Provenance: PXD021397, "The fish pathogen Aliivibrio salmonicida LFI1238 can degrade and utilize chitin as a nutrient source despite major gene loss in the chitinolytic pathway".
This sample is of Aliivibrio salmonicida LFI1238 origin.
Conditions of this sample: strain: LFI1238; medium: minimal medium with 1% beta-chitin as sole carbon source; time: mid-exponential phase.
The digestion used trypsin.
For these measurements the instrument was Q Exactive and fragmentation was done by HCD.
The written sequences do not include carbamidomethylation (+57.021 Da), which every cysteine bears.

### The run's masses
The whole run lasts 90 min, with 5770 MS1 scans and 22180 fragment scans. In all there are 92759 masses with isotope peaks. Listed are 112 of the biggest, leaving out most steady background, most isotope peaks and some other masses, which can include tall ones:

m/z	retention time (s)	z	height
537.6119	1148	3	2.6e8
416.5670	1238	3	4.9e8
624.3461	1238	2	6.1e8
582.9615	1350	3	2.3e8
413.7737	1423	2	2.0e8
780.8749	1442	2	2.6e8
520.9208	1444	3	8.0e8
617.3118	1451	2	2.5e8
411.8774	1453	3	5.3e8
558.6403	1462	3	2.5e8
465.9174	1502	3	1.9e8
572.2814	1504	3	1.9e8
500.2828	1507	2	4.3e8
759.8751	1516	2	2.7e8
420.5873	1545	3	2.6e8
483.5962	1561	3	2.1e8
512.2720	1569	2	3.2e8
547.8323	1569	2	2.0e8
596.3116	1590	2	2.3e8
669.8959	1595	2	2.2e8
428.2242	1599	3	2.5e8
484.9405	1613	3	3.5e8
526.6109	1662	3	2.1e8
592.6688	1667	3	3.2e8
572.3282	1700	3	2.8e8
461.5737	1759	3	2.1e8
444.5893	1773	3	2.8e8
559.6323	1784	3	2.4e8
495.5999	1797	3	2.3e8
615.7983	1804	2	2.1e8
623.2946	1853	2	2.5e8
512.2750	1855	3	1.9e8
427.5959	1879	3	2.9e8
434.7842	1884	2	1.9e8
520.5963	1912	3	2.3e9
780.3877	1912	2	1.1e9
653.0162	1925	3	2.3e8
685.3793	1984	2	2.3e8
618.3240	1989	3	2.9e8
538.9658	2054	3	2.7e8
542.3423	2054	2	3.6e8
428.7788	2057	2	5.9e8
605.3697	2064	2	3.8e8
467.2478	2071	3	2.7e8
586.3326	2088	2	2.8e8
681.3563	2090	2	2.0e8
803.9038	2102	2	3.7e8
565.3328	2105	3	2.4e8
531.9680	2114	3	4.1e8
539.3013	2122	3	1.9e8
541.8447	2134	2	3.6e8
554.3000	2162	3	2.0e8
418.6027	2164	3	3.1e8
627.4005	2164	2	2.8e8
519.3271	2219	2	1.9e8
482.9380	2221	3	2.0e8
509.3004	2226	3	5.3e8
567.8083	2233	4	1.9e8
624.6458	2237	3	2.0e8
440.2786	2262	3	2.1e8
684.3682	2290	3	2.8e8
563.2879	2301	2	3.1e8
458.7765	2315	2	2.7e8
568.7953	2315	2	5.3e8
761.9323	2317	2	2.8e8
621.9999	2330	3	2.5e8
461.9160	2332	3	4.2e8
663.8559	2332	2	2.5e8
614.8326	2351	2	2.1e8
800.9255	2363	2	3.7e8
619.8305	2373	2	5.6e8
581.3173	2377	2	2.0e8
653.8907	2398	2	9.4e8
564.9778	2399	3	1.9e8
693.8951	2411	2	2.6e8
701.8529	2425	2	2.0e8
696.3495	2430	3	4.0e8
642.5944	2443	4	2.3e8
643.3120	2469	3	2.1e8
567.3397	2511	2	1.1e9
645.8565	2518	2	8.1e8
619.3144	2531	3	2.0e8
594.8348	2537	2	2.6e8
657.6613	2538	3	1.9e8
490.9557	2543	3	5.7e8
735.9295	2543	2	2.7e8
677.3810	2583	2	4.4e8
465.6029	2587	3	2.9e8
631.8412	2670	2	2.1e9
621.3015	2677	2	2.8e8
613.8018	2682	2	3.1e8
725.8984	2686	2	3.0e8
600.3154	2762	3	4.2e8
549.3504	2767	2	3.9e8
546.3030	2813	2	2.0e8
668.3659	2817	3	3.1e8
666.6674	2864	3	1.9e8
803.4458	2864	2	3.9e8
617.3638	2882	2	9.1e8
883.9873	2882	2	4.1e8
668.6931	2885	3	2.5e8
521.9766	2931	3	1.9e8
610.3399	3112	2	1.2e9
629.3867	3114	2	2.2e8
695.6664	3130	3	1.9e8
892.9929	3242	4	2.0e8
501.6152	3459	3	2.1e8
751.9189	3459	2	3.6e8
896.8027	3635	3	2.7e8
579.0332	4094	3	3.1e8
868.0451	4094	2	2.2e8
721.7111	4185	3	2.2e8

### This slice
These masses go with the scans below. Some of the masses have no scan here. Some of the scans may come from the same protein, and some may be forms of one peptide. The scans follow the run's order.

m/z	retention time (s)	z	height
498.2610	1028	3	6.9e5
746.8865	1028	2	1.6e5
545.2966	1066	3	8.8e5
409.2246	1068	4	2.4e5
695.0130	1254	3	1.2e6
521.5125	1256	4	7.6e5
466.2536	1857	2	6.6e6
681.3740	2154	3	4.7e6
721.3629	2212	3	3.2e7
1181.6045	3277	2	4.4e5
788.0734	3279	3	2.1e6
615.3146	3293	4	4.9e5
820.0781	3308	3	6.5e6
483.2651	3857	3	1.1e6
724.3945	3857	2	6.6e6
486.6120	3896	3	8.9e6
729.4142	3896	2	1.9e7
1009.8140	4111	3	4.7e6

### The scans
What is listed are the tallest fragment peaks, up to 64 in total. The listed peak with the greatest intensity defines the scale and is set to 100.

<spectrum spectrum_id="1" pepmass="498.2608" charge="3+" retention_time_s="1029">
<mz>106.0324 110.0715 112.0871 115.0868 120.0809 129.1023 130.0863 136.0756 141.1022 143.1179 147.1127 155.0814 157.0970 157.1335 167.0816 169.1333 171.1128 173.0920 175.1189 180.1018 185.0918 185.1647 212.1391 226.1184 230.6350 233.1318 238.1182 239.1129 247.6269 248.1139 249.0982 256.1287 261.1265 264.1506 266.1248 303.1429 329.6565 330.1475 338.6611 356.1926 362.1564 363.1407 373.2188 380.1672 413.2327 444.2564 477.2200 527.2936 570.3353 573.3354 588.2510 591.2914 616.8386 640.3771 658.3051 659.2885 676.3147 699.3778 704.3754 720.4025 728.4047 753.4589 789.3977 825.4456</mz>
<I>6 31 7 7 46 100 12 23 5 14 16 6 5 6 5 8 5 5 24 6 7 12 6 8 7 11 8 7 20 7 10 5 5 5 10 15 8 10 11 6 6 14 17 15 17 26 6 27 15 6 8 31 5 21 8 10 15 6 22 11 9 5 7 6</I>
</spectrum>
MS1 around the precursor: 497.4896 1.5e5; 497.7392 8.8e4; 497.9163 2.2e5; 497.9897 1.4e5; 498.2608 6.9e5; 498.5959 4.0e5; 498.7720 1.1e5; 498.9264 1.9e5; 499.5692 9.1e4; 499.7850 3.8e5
First choice: QHNPQAIIM(ox)APTR - secure, 99%
Source protein: ATP-dependent RNA helicase DeaD (deaD, B6ER63)
Fragment annotation:
- y5, 591.2914
- H immonium, 110.0715
- y5-CH4SO, 527.2936
- y4, 444.2564
- y1, 175.1189
- y6, 704.3754
- y6-CH4SO, 640.3771
- y3, 373.2188
- b3, 380.1672
- b5²⁺, 303.1429
- b6, 676.3147
- b3-NH3, 363.1407
- b6²⁺, 338.6611
- b6-NH3, 659.2885
- b2, 266.1248
- b6-NH3²⁺, 330.1475
- b2-NH3, 249.0982
- b5-NH3, 588.2510
- b6-H2O²⁺, 329.6565
- b6-H2O, 658.3051
- R-NH3 immonium, 112.0871
- b2-H2O, 248.1139
- b7, 789.3977
- b4²⁺, 239.1129
- b4, 477.2200
- y3-NH3, 356.1926
- b3-H2O, 362.1564
- y7-CH4SO, 753.4589

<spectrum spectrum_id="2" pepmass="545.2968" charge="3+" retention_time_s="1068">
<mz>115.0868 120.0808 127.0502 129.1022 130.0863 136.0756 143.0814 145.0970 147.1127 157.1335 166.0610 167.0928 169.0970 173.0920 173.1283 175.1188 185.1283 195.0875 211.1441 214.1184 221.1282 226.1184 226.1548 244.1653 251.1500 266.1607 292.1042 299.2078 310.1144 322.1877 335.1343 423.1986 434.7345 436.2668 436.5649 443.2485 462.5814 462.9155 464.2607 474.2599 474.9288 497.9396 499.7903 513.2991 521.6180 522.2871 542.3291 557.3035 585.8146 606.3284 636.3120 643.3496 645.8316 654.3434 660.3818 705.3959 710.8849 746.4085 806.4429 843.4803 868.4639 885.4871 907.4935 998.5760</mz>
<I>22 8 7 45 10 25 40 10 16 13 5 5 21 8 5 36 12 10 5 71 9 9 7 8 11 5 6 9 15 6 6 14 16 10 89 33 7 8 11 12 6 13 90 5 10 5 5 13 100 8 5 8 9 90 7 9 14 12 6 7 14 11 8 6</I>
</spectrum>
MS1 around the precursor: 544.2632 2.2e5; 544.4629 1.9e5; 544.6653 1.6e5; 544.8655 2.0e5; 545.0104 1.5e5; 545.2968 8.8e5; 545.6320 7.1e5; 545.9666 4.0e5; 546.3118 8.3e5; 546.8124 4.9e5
First choice: AAALHGDIPQSLRER - secure, 99%
Source protein: ATP-dependent RNA helicase DeaD (deaD, B6ER63)
Fragment annotation:
- y10²⁺, 585.8146
- y11²⁺, 654.3434
- y8²⁺, 499.7903
- b3, 214.1184
- b2, 143.0814
- y1, 175.1188
- y7²⁺, 443.2485
- a2, 115.0868
- y7-NH3²⁺, 434.7345
- internal HGD, 310.1144
- y12²⁺, 710.8849
- y7-NH3, 868.4639
- internal LHGD, 423.1986
- y9²⁺, 557.3035
- internal AL-CO, 157.1335
- y13³⁺, 497.9396
- y12³⁺, 474.2599
- internal AL, 185.1283
- y13²⁺, 746.4085
- y7, 885.4871
- internal LH, 251.1500
- b5, 464.2607
- y14³⁺, 521.6180
- internal HG, 195.0875
- a5, 436.2668
- internal PQ, 226.1184
- y11-NH3²⁺, 645.8316
- y5-NH3, 643.3496
- y5, 660.3818
- internal ALH, 322.1877
- y8, 998.5760
- internal IP, 211.1441
- internal HG-CO, 167.0928
- b7, 636.3120

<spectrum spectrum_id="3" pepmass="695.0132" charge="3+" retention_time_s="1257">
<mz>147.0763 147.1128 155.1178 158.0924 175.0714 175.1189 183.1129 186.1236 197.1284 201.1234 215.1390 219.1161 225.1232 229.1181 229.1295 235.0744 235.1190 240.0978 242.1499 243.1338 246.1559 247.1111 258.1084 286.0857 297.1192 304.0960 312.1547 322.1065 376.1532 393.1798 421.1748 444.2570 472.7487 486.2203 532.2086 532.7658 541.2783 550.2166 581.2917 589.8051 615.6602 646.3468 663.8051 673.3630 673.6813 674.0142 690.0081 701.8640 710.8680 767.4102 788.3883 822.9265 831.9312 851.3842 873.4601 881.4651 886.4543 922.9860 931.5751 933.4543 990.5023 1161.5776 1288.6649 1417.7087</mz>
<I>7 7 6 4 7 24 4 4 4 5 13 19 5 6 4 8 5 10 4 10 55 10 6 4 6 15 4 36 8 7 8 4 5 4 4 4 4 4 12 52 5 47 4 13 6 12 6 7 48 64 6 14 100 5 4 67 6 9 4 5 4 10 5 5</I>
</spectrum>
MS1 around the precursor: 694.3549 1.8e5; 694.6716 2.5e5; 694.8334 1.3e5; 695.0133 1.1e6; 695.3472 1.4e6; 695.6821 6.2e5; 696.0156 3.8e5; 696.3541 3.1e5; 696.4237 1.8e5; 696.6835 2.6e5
First choice: SSM(ox)VEIELPHRDQVAEAR - secure, 99%
Source protein: ATP-dependent RNA helicase DeaD (deaD, B6ER63)
Fragment annotation:
- y14²⁺, 831.9312
- y15²⁺, 881.4651
- y13²⁺, 767.4102
- y2, 246.1559
- y10²⁺, 589.8051
- y12²⁺, 710.8680
- y11²⁺, 646.3468
- b3, 322.1065
- y1, 175.1189
- internal M(ox)V-CO, 219.1161
- b3-H2O, 304.0960
- y14-H2O²⁺, 822.9265
- y6, 673.3630
- internal EI-CO, 215.1390
- y10-NH3²⁺, 581.2917
- p-CH4SO³⁺ iso1, 674.0142
- y10-NH3, 1161.5776
- internal EI, 243.1338
- internal M(ox)V, 247.1111
- internal SM(ox), 235.0744
- internal M(ox)VE, 376.1532
- b4, 421.1748
- a4, 393.1798
- y12-H2O²⁺, 701.8640
- a2, 147.0763
- b2, 175.0714
- y7, 788.3883
- internal VE, 229.1181
- b3-CH4SO, 258.1084
- p-CH4SO³⁺, 673.6813
- y8²⁺, 472.7487
- internal VE-CO, 201.1234
- internal EI-H2O, 225.1232
- internal PH, 235.1190
- y9²⁺, 541.2783
- b5-CH4SO, 486.2203
- y2-NH3, 229.1295
- y1-NH3, 158.0924
- b5, 550.2166
- b5-H2O, 532.2086
- y9-NH3²⁺, 532.7658

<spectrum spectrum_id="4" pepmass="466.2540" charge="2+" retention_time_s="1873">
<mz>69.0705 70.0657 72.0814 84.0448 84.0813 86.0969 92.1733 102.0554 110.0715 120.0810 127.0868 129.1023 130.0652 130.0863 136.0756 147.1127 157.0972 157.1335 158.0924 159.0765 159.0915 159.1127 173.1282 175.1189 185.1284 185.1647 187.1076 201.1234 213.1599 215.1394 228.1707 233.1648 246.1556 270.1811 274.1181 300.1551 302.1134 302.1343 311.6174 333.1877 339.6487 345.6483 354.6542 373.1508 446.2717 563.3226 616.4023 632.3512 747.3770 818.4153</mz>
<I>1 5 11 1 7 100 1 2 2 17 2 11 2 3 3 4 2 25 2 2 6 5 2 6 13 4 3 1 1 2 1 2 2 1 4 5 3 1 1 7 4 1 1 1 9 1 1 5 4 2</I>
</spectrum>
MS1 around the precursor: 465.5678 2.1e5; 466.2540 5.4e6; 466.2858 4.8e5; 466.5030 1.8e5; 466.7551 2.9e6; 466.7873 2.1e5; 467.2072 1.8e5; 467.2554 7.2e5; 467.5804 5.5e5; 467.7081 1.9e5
First choice: LADWLSAR - secure, 99%
Source protein: ATP-dependent RNA helicase DeaD (deaD, B6ER63)
Fragment annotation:
- L/I immonium, 86.0969
- a2, 157.1335
- b2, 185.1284
- y4, 446.2717
- y3, 333.1877
- y1, 175.1189
- W immonium, 159.0915
- y5, 632.3512
- b3, 300.1551
- y6, 747.3770
- internal DW-CO, 274.1181
- internal DW, 302.1134
- internal LS-CO, 173.1282
- y7, 818.4153
- y1-NH3, 158.0924
- internal SA, 159.0765
- y2, 246.1556
- internal LS, 201.1234
- internal ADW, 373.1508

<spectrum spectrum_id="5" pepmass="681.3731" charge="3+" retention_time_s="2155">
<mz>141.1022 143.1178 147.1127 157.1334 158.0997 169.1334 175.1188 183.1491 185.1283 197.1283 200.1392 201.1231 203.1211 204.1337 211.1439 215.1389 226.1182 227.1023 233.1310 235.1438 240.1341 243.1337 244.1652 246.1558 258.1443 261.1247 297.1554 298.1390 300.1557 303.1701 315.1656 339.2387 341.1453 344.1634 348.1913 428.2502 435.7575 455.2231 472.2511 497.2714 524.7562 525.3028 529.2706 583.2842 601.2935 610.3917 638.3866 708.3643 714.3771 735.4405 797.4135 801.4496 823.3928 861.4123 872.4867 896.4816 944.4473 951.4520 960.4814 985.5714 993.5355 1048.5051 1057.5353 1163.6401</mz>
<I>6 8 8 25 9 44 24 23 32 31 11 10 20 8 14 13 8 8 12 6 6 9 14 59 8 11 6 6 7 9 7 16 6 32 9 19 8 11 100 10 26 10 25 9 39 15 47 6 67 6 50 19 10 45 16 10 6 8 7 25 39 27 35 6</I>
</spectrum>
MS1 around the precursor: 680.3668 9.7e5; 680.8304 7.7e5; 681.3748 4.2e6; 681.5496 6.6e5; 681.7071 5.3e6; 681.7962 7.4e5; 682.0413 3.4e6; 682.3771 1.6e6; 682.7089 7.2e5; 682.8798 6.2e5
First choice: LAYPIKEGIPVM(ox)IEPEAR - secure, 99%
Source protein: Uncharacterized protein (VSAL_II0733, B6ES03)
Fragment annotation:
- y4, 472.2511
- y6, 714.3771
- y2, 246.1558
- y7-CH4SO, 797.4135
- internal PIKEGI, 638.3866
- y7, 861.4123
- internal PV-CO, 169.1334
- y5, 601.2935
- y9-CH4SO, 993.5355
- y9, 1057.5353
- b2, 185.1283
- internal PVM(ox), 344.1634
- internal PV, 197.1283
- a2, 157.1334
- b9, 985.5714
- y9²⁺, 529.2706
- y1, 175.1188
- internal PI-CO, 183.1491
- internal IKEG, 428.2502
- internal PIK, 339.2387
- b8, 872.4867
- internal PI, 211.1439
- internal IE-CO, 215.1389
- y4-NH3, 455.2231
- internal YP, 261.1247
- internal PIKEG, 525.3028
- y8-CH4SO, 896.4816
- y9-CH4SO²⁺, 497.2714
- internal IE, 243.1337
- b3, 348.1913
- y5-H2O, 583.2842
- internal KE, 258.1443
- internal EP, 227.1023
- y8, 960.4814
- internal EGI, 300.1557
- internal KEG, 315.1656
- y11-CH4SO, 1163.6401
- internal KE-H2O, 240.1341
- internal PEA, 298.1390
- internal KEG-H2O, 297.1554

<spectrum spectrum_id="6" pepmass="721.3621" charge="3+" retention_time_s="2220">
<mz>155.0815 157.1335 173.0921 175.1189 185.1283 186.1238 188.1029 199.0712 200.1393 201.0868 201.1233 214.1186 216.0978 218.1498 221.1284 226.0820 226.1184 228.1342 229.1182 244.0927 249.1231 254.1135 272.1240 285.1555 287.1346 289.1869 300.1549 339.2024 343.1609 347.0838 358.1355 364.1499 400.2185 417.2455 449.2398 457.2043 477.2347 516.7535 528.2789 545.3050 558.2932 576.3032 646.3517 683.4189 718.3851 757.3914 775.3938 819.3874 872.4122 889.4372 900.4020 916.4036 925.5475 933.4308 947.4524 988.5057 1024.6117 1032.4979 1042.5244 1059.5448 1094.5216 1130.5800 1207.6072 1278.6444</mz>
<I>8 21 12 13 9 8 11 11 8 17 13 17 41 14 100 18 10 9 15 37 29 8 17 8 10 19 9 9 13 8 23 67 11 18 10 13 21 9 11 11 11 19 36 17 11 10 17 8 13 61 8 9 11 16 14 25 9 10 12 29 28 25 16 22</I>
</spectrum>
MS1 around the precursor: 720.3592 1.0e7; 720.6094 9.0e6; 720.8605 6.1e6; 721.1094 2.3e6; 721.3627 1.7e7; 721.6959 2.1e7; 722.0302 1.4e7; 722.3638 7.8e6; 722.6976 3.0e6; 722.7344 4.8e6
First choice: HYPSLM(ox)ISGKVENTWDLR - outside chance, 25%
Source protein: diguanylate cyclase (VSAL_II0885, B6ESF0), if the peptide is right
Fragment annotation:
- y7, 933.4308
- y1, 175.1189
- y8, 1032.4979
- y8²⁺, 516.7535
- y7-NH3, 916.4036

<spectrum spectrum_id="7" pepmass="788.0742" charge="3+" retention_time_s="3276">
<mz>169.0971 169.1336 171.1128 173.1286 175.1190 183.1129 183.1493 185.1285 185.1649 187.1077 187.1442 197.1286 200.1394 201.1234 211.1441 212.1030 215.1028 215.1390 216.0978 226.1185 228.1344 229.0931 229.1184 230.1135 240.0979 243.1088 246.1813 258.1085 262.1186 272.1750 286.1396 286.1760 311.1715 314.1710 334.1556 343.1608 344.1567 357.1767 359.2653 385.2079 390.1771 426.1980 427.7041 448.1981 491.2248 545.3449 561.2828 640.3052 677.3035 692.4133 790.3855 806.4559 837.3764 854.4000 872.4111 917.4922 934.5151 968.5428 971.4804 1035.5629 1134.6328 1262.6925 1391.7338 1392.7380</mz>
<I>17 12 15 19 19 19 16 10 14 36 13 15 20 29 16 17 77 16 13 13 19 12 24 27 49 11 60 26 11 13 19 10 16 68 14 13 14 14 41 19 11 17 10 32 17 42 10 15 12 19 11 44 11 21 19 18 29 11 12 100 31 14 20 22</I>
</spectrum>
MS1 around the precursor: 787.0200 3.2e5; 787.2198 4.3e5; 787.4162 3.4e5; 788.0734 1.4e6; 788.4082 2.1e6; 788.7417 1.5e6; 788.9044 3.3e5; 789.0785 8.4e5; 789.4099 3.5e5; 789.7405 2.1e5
First choice: VDVAGTNNTVEQVTQNFWIVK - secure, 99%
Source protein: ATP-dependent RNA helicase DeaD (deaD, B6ER63)
Fragment annotation:
- y8, 1035.5629
- b2, 215.1028
- b3, 314.1710
- y2, 246.1813
- internal EQ-H2O, 240.0979
- y6, 806.4559
- y4, 545.3449
- y3, 359.2653
- a2, 187.1077
- internal NFW, 448.1981
- y9, 1134.6328
- internal TV, 201.1234
- y7, 934.5151
- internal TQ, 230.1135
- internal EQ, 258.1085
- internal VE, 229.1184
- y11 iso1, 1392.7380
- b9-H2O, 854.4000
- y11, 1391.7338
- internal QV-CO, 200.1394
- b9, 872.4111
- y5, 692.4133
- internal TV-CO, 173.1286
- internal DVA, 286.1396
- internal QV, 228.1344
- internal TV-H2O, 183.1129
- b4, 385.2079
- y7-NH3, 917.4922
- internal TQ-H2O, 212.1030
- internal TQNF, 491.2248
- internal VA, 171.1128
- internal TQN, 344.1567
- internal VEQ, 357.1767
- y10, 1262.6925
- internal FW, 334.1556
- internal TN, 216.0978
- internal DVAG, 343.1608
- internal NN, 229.0931
- b10, 971.4804
- internal NF, 262.1186
- internal QN, 243.1088
- internal QNF, 390.1771
- internal NFWI, 561.2828
- a3, 286.1760

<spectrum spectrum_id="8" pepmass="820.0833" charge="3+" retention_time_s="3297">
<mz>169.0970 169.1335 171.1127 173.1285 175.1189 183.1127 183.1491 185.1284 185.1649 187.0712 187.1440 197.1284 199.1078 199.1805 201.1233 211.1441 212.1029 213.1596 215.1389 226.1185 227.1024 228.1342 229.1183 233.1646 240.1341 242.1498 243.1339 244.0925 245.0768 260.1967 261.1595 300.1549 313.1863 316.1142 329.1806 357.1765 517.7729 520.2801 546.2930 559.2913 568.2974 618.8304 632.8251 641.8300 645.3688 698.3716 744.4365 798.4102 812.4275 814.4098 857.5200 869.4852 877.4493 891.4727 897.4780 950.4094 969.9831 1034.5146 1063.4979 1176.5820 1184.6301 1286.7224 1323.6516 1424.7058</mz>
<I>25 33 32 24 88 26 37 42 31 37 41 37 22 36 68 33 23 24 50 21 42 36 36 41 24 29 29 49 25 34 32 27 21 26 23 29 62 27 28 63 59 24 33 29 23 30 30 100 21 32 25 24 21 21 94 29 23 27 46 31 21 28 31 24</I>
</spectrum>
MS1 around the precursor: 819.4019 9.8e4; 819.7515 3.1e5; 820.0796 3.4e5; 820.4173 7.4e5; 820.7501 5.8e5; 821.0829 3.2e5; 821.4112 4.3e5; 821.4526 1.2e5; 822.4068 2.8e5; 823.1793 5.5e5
First choice: DRLNLGEVHTFILDEADEMLK - secure, 99%
Source protein: ATP-dependent RNA helicase DeaD (deaD, B6ER63)
Fragment annotation:
- b7, 798.4102
- b8, 897.4780
- b10-H2O²⁺, 559.2913
- b9²⁺, 517.7729
- b10²⁺, 568.2974
- y9, 1063.4979
- y2, 260.1967
- b11-H2O²⁺, 632.8251
- p-NH3³⁺, 814.4098
- y10, 1176.5820
- y11, 1323.6516
- b12²⁺, 698.3716
- b11²⁺, 641.8300
- y8, 950.4094
- y4, 520.2801
- internal LGE, 300.1549
- internal DEA, 316.1142
- y12, 1424.7058
- a8, 869.4852
- b17²⁺, 969.9831
- b14²⁺, 812.4275

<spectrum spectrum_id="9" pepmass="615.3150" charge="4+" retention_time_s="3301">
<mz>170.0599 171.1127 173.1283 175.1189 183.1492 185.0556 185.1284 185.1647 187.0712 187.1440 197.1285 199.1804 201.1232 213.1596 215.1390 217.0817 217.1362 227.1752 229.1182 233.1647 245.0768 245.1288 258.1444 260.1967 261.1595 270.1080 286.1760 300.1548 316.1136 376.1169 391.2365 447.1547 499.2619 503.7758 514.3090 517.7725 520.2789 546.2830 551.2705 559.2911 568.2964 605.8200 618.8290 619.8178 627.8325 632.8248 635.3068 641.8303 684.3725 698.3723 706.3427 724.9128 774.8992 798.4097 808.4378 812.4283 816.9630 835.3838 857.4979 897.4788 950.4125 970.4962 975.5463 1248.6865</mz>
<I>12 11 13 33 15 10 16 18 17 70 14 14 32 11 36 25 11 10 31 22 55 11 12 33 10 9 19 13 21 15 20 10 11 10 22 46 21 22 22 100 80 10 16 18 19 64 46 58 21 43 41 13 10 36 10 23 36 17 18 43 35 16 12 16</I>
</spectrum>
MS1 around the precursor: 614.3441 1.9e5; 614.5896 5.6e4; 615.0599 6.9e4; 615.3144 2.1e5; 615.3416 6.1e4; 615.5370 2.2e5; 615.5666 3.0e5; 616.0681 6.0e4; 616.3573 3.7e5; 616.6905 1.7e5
Same neutral mass as scan 8, in a different charge state and at about the same time. Shared peaks include that scan's b9²⁺, b10²⁺, b11²⁺, b12²⁺, b14²⁺, y2, y4 and y8.
First choice: DRLNLGEVHTFILDEADEMLK - secure, 99%
Source protein: ATP-dependent RNA helicase DeaD (deaD, B6ER63)
Fragment annotation:
- b10-H2O²⁺, 559.2911
- b10²⁺, 568.2964
- b11-H2O²⁺, 632.8248
- b11²⁺, 641.8303
- internal DE, 245.0768
- y5, 635.3068
- b9²⁺, 517.7725
- b12²⁺, 698.3723
- b8, 897.4788
- y6, 706.3427
- b7, 798.4097
- y8, 950.4125
- y2, 260.1967
- internal EV-CO, 201.1232
- internal EV, 229.1182
- internal DE-CO, 217.0817
- b14²⁺, 812.4283
- internal FI-CO, 233.1647
- internal DEA, 316.1136
- y4, 520.2789
- y3, 391.2365
- internal GE, 187.0712
- y7, 835.3838
- internal DEM, 376.1169
- internal IL-CO, 199.1804
- internal LGE, 300.1548
- b4, 499.2619
- internal LG, 171.1127
- internal FI, 261.1595
- internal ADEM, 447.1547
- internal IL, 227.1752

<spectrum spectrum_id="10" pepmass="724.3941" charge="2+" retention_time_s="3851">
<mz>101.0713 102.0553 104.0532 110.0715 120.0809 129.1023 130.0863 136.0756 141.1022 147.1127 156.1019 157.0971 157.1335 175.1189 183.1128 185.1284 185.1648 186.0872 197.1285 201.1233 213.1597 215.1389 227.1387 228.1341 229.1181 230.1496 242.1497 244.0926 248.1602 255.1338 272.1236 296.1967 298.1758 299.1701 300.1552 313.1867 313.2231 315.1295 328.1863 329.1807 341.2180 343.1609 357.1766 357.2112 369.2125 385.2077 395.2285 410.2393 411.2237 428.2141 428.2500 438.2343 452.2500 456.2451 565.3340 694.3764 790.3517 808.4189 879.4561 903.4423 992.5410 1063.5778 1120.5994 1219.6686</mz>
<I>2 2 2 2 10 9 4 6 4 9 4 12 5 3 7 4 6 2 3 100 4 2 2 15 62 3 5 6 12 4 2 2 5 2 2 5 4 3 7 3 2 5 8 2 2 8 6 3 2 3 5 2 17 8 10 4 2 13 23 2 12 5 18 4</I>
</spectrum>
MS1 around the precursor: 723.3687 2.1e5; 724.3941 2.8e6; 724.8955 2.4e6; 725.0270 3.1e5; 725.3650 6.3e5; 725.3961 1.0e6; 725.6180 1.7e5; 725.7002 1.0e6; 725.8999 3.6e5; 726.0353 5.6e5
First choice: DIVGALANELGFTK - secure, 99%
Source protein: ATP-dependent RNA helicase DeaD (deaD, B6ER63)
Fragment annotation:
- a2, 201.1233
- b2, 229.1181
- y8, 879.4561
- y11, 1120.5994
- y4, 452.2500
- internal VGA, 228.1341
- y7, 808.4189
- internal VG, 157.0971
- y9, 992.5410
- y2, 248.1602
- F immonium, 120.0809
- y5, 565.3340
- y1-H2O, 129.1023
- y1, 147.1127
- b5, 456.2451
- internal NEL, 357.1766
- b4, 385.2077
- b3, 328.1863
- internal IV-CO, 185.1648
- internal NE, 244.0926
- y3, 395.2285
- internal GAL, 242.1497
- a5, 428.2500
- internal AL-CO, 157.1335
- internal GALA, 313.1867
- y10, 1063.5778
- y1-NH3, 130.0863
- internal AL, 185.1284
- y6, 694.3764
- internal IV, 213.1597
- y12, 1219.6686
- internal ANE, 315.1295
- y2-H2O, 230.1496
- internal LANE, 428.2141
- E immonium, 102.0553
- internal LAN, 299.1701
- internal AN, 186.0872
- a4, 357.2112
- internal ELG, 300.1552
- internal IVGA, 341.2180
- b5-H2O, 438.2343

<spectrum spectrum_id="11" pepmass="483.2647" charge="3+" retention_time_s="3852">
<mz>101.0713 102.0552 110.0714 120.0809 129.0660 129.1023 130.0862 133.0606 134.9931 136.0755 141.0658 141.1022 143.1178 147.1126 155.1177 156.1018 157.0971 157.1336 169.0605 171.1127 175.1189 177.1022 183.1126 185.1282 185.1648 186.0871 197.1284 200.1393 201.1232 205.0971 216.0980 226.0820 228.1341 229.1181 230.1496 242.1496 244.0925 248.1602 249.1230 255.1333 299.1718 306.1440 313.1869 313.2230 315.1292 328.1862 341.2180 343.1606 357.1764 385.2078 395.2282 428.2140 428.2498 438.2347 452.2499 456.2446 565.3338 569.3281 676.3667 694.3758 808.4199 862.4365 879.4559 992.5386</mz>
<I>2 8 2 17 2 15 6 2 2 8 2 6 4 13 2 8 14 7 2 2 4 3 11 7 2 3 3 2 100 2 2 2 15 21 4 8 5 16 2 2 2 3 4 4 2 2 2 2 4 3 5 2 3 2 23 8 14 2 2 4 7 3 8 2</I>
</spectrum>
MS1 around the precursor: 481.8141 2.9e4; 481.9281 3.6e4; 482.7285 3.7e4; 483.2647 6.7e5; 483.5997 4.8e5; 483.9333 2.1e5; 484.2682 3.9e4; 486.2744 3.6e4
Same neutral mass as scan 10, at another charge and at about the same time. Recurring here: scan 10's y2, y3, y4, y5, y6, y7, y8 and y9.
First choice: DIVGALANELGFTK - secure, 99%
Source protein: ATP-dependent RNA helicase DeaD (deaD, B6ER63)
Fragment annotation:
- a2, 201.1232
- y4, 452.2499
- b2, 229.1181
- F immonium, 120.0809
- y2, 248.1602
- y1-H2O, 129.1023
- internal VGA, 228.1341
- y5, 565.3338
- internal VG, 157.0971
- y1, 147.1126
- y8, 879.4559
- internal GAL, 242.1496
- E immonium, 102.0552
- b5, 456.2446
- y7, 808.4199
- internal AL, 185.1282
- internal AL-CO, 157.1336
- y1-NH3, 130.0862
- internal NE, 244.0925
- y3, 395.2282
- internal NEL, 357.1764
- y2-H2O, 230.1496
- internal GALA, 313.1869
- y6, 694.3758
- internal LG-CO, 143.1178
- internal GF-CO, 177.1022
- internal GFT, 306.1440
- a5, 428.2498
- y8-NH3, 862.4365
- b4, 385.2078
- internal AN, 186.0871
- internal GA-CO, 101.0713
- internal GF, 205.0971
- internal IVGA, 341.2180
- internal NE-CO, 216.0980
- internal LAN, 299.1718
- y6-H2O, 676.3667
- b3, 328.1862
- internal ANE, 315.1292
- b5-H2O, 438.2347
- internal FT, 249.1230
- b6, 569.3281
- internal NE-H2O, 226.0820
- internal GA, 129.0660
- internal LG, 171.1127
- internal LANE, 428.2140
- y9, 992.5386

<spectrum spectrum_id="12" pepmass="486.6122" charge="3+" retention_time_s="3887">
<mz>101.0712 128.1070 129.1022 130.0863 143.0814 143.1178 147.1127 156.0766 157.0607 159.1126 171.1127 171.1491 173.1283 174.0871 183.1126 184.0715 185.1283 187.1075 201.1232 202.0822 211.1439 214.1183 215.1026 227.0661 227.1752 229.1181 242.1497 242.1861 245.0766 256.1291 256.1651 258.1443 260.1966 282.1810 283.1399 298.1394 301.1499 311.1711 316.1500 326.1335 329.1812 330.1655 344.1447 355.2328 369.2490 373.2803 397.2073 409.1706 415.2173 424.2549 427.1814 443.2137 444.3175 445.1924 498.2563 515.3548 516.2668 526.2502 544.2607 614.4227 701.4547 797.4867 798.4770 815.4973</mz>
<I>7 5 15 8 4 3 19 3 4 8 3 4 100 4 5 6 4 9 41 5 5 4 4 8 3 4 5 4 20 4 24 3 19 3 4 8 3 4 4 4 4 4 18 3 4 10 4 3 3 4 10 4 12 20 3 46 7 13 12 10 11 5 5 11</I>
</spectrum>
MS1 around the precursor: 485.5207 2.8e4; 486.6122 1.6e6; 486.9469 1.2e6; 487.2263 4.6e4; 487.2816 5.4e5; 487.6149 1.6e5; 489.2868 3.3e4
First choice: TVEDVVNSVAALLK - secure, 99%
Source protein: Acyl carrier protein (acpP, B6EI49)
Fragment annotation:
- a2, 173.1283
- y5, 515.3548
- b2, 201.1232
- internal AAL, 256.1651
- internal ED, 245.0766
- b4, 445.1924
- y1, 147.1127
- y2, 260.1966
- internal VED, 344.1447
- y1-H2O, 129.1022
- b5-H2O, 526.2502
- b5, 544.2607
- y4, 444.3175
- y8, 815.4973
- y7, 701.4547
- y6, 614.4227
- y3, 373.2803
- b4-H2O, 427.1814
- internal SV, 187.1075
- internal SV-CO, 159.1126
- y1-NH3, 130.0863
- internal ED-H2O, 227.0661
- a5, 516.2668
- internal NS-H2O, 184.0715
- b2-H2O, 183.1126
- internal VAA, 242.1497
- y8-H2O, 797.4867
- internal NS, 202.0822
- y8-NH3, 798.4770
- internal VNS-H2O, 283.1399
- internal VE, 229.1181
- internal DV, 215.1026
- internal SVAA, 329.1812
- internal VED-H2O, 326.1335
- b3, 330.1655
- internal NS-CO, 174.0871
- y2-H2O, 242.1861
- internal VN, 214.1183
- internal AL, 185.1283
- internal VEDV, 443.2137
- internal AALL, 369.2490
- internal AA, 143.0814
- internal VNS, 301.1499
- internal VA, 171.1127
- internal VA-CO, 143.1178
- internal VAAL, 355.2328
- internal LL, 227.1752
- internal SVA, 258.1443

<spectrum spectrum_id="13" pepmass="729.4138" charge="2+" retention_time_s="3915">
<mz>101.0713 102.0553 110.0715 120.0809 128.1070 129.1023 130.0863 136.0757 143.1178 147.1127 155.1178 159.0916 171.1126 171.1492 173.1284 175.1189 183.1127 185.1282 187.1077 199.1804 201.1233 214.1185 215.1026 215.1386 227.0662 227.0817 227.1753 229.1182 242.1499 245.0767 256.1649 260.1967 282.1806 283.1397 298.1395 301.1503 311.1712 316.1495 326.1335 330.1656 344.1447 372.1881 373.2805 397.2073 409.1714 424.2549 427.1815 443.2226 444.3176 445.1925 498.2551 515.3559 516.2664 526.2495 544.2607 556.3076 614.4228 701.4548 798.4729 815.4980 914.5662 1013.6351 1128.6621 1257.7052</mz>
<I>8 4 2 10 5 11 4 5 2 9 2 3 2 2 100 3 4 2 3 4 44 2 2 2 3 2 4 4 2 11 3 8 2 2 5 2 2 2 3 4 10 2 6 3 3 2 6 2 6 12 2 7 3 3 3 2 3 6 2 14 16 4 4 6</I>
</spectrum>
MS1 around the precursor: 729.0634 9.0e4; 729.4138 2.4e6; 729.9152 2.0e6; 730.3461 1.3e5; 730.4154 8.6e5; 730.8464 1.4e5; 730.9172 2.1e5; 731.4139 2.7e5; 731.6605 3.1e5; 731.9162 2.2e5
Same neutral mass as scan 12, at another charge and at about the same time. The peaks in common include scan 12's y1, y2, y3, y4, y5, y6, y7 and y8.
First choice: TVEDVVNSVAALLK - secure, 99%
Source protein: Acyl carrier protein (acpP, B6EI49)
Fragment annotation:
- a2, 173.1284
- b2, 201.1233
- y9, 914.5662
- y8, 815.4980
- b4, 445.1925
- internal ED, 245.0767
- y1-H2O, 129.1023
- internal VED, 344.1447
- y1, 147.1127
- y2, 260.1967
- y5, 515.3559
- y12, 1257.7052
- b4-H2O, 427.1815
- y7, 701.4548
- y3, 373.2805
- y4, 444.3176
- internal VE, 229.1182
- internal LL-CO, 199.1804
- y11, 1128.6621
- y1-NH3, 130.0863
- internal LL, 227.1753
- b3, 330.1656
- y10, 1013.6351
- E immonium, 102.0553
- b2-H2O, 183.1127
- b5-H2O, 526.2495
- internal ED-H2O, 227.0662
- y6, 614.4228
- b5, 544.2607
- internal SV, 187.1077
- internal AAL, 256.1649
- a5, 516.2664
- internal VED-H2O, 326.1335
- internal VNS, 301.1503
- internal VN, 214.1185
- internal DV, 215.1026
- internal VAA, 242.1499
- internal VNS-H2O, 283.1397
- internal VA, 171.1126
- internal AL, 185.1282
- internal VA-CO, 143.1178
- internal NSVA, 372.1881
- y8-NH3, 798.4729

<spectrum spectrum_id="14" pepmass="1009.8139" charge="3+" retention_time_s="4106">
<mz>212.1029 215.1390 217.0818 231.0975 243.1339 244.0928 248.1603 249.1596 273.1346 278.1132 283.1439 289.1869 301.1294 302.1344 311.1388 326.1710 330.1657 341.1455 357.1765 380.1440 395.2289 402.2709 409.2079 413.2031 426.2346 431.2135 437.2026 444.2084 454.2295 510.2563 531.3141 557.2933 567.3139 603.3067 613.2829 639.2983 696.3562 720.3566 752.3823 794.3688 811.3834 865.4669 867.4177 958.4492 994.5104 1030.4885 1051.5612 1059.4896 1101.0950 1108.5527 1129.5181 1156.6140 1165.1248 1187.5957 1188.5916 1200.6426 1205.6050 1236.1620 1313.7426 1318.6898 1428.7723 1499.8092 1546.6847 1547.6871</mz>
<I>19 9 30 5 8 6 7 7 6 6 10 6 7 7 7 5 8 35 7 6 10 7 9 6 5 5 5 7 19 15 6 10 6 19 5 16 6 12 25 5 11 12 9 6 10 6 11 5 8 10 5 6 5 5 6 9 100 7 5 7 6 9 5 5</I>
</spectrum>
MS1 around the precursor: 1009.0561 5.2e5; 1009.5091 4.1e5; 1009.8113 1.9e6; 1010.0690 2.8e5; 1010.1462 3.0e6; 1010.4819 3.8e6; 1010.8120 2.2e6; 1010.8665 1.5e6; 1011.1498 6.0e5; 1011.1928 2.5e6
First choice: not identified

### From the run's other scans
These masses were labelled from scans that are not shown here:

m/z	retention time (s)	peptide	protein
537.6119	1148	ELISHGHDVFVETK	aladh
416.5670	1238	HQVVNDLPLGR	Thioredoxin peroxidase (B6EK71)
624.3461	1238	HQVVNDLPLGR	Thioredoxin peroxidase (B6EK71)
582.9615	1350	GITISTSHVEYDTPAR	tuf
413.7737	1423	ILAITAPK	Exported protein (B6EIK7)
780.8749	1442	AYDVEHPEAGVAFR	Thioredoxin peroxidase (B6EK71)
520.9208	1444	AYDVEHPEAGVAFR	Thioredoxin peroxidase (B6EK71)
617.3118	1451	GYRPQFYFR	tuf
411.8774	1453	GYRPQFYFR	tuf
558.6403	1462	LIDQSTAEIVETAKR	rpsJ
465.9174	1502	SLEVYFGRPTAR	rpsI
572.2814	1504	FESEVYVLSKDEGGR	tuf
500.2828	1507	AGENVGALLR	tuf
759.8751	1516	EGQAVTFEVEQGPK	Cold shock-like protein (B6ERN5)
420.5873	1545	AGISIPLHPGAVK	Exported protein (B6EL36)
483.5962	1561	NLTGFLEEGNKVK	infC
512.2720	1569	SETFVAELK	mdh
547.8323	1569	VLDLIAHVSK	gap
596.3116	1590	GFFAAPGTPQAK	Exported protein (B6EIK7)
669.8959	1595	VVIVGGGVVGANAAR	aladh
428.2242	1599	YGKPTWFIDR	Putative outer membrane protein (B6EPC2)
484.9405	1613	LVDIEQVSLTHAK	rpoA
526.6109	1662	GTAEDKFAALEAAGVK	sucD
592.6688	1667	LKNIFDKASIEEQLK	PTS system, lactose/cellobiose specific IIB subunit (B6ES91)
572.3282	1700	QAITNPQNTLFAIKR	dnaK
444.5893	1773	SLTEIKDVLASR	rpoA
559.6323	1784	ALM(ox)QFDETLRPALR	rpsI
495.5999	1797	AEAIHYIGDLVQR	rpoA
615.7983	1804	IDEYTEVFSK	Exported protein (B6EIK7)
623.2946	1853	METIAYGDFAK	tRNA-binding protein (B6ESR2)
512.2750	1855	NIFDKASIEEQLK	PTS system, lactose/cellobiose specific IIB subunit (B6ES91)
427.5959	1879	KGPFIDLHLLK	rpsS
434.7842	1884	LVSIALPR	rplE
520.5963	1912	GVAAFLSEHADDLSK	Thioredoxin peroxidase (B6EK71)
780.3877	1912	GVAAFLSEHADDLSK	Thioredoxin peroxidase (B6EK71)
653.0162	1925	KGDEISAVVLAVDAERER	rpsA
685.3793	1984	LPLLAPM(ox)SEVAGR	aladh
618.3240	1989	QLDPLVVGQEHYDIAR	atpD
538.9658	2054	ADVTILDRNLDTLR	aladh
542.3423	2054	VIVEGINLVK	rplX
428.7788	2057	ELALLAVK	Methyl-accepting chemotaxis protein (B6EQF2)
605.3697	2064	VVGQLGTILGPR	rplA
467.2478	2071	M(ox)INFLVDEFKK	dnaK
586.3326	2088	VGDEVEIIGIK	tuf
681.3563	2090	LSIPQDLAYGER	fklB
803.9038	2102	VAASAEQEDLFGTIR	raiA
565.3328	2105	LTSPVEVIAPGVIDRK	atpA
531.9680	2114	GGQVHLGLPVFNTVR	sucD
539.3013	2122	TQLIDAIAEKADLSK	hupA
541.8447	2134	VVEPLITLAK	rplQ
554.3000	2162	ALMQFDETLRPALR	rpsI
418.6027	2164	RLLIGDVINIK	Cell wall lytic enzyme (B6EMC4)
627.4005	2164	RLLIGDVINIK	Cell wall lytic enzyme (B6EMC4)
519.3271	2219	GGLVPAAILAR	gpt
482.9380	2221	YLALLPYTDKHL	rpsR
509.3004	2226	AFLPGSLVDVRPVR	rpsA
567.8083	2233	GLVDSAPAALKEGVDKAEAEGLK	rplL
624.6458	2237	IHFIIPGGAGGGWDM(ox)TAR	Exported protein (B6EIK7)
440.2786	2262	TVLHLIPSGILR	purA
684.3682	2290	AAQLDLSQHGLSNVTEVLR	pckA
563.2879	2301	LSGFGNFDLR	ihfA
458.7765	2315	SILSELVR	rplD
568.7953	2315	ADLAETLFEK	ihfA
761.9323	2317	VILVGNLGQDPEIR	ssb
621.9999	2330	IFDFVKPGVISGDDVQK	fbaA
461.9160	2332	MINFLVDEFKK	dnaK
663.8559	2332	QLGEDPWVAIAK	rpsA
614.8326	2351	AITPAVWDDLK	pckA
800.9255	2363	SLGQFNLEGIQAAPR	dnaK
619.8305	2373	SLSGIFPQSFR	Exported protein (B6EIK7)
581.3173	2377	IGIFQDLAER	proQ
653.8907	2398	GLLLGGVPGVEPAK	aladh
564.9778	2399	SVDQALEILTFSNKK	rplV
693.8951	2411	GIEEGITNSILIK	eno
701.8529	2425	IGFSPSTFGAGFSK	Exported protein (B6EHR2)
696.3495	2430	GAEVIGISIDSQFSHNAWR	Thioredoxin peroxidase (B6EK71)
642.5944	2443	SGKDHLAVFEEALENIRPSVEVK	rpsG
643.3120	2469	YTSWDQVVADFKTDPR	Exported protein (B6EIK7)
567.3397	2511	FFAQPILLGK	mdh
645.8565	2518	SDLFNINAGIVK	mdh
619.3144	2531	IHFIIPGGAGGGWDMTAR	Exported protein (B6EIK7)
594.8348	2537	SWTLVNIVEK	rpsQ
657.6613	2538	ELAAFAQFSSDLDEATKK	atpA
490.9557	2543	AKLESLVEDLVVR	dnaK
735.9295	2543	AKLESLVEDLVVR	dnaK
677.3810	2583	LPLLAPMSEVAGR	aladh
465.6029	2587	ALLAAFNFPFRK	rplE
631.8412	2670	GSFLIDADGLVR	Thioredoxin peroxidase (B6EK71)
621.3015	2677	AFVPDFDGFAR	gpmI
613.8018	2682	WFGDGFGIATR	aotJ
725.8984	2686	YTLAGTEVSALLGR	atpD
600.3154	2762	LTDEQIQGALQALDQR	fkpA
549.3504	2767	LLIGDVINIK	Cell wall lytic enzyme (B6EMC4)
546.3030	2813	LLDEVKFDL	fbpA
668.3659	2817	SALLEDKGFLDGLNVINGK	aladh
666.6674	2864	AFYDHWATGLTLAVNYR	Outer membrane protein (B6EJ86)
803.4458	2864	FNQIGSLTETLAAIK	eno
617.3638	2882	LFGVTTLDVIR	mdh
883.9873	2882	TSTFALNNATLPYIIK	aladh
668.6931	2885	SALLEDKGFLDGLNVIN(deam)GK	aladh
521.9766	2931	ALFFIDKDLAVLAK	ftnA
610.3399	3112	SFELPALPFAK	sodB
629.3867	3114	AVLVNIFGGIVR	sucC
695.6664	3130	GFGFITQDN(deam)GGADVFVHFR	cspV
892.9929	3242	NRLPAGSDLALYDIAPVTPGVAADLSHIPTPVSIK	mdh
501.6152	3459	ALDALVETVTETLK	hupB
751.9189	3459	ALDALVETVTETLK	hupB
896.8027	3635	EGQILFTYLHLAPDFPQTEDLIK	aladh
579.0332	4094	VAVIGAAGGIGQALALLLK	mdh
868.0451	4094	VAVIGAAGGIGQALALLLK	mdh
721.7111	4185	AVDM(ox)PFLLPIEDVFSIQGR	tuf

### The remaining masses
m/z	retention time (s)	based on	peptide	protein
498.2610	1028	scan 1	QHNPQAIIM(ox)APTR	deaD
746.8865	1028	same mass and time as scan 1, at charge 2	QHNPQAIIM(ox)APTR	deaD
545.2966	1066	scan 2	AAALHGDIPQSLRER	deaD
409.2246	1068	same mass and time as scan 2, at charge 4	AAALHGDIPQSLRER	deaD
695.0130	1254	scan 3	SSM(ox)VEIELPHRDQVAEAR	deaD
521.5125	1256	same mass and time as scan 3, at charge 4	SSM(ox)VEIELPHRDQVAEAR	deaD
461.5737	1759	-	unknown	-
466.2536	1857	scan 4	LADWLSAR	deaD
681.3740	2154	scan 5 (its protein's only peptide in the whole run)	LAYPIKEGIPVM(ox)IEPEAR	Uncharacterized protein (B6ES03) (rests on one peptide)
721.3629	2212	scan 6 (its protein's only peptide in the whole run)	HYPSLM(ox)ISGKVENTWDLR (only a guess)	diguanylate cyclase (B6ESF0), if the peptide is right (rests on one peptide)
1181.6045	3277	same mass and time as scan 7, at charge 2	VDVAGTNNTVEQVTQNFWIVK	deaD
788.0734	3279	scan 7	VDVAGTNNTVEQVTQNFWIVK	deaD
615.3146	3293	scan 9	DRLNLGEVHTFILDEADEMLK	deaD
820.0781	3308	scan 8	DRLNLGEVHTFILDEADEMLK	deaD
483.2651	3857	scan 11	DIVGALANELGFTK	deaD
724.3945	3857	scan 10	DIVGALANELGFTK	deaD
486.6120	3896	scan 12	TVEDVVNSVAALLK	acpP
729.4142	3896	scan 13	TVEDVVNSVAALLK	acpP
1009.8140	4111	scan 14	unknown	-

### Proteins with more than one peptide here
- Scans 1, 2, 3, 4, 7, 8, 9, 10 and 11: 7 peptides of ATP-dependent RNA helicase DeaD (deaD, B6ER63). These scans cover residues 72-84, 143-163, 208-228, 261-268, 272-286, 366-383 and 506-519 of its 641 residues.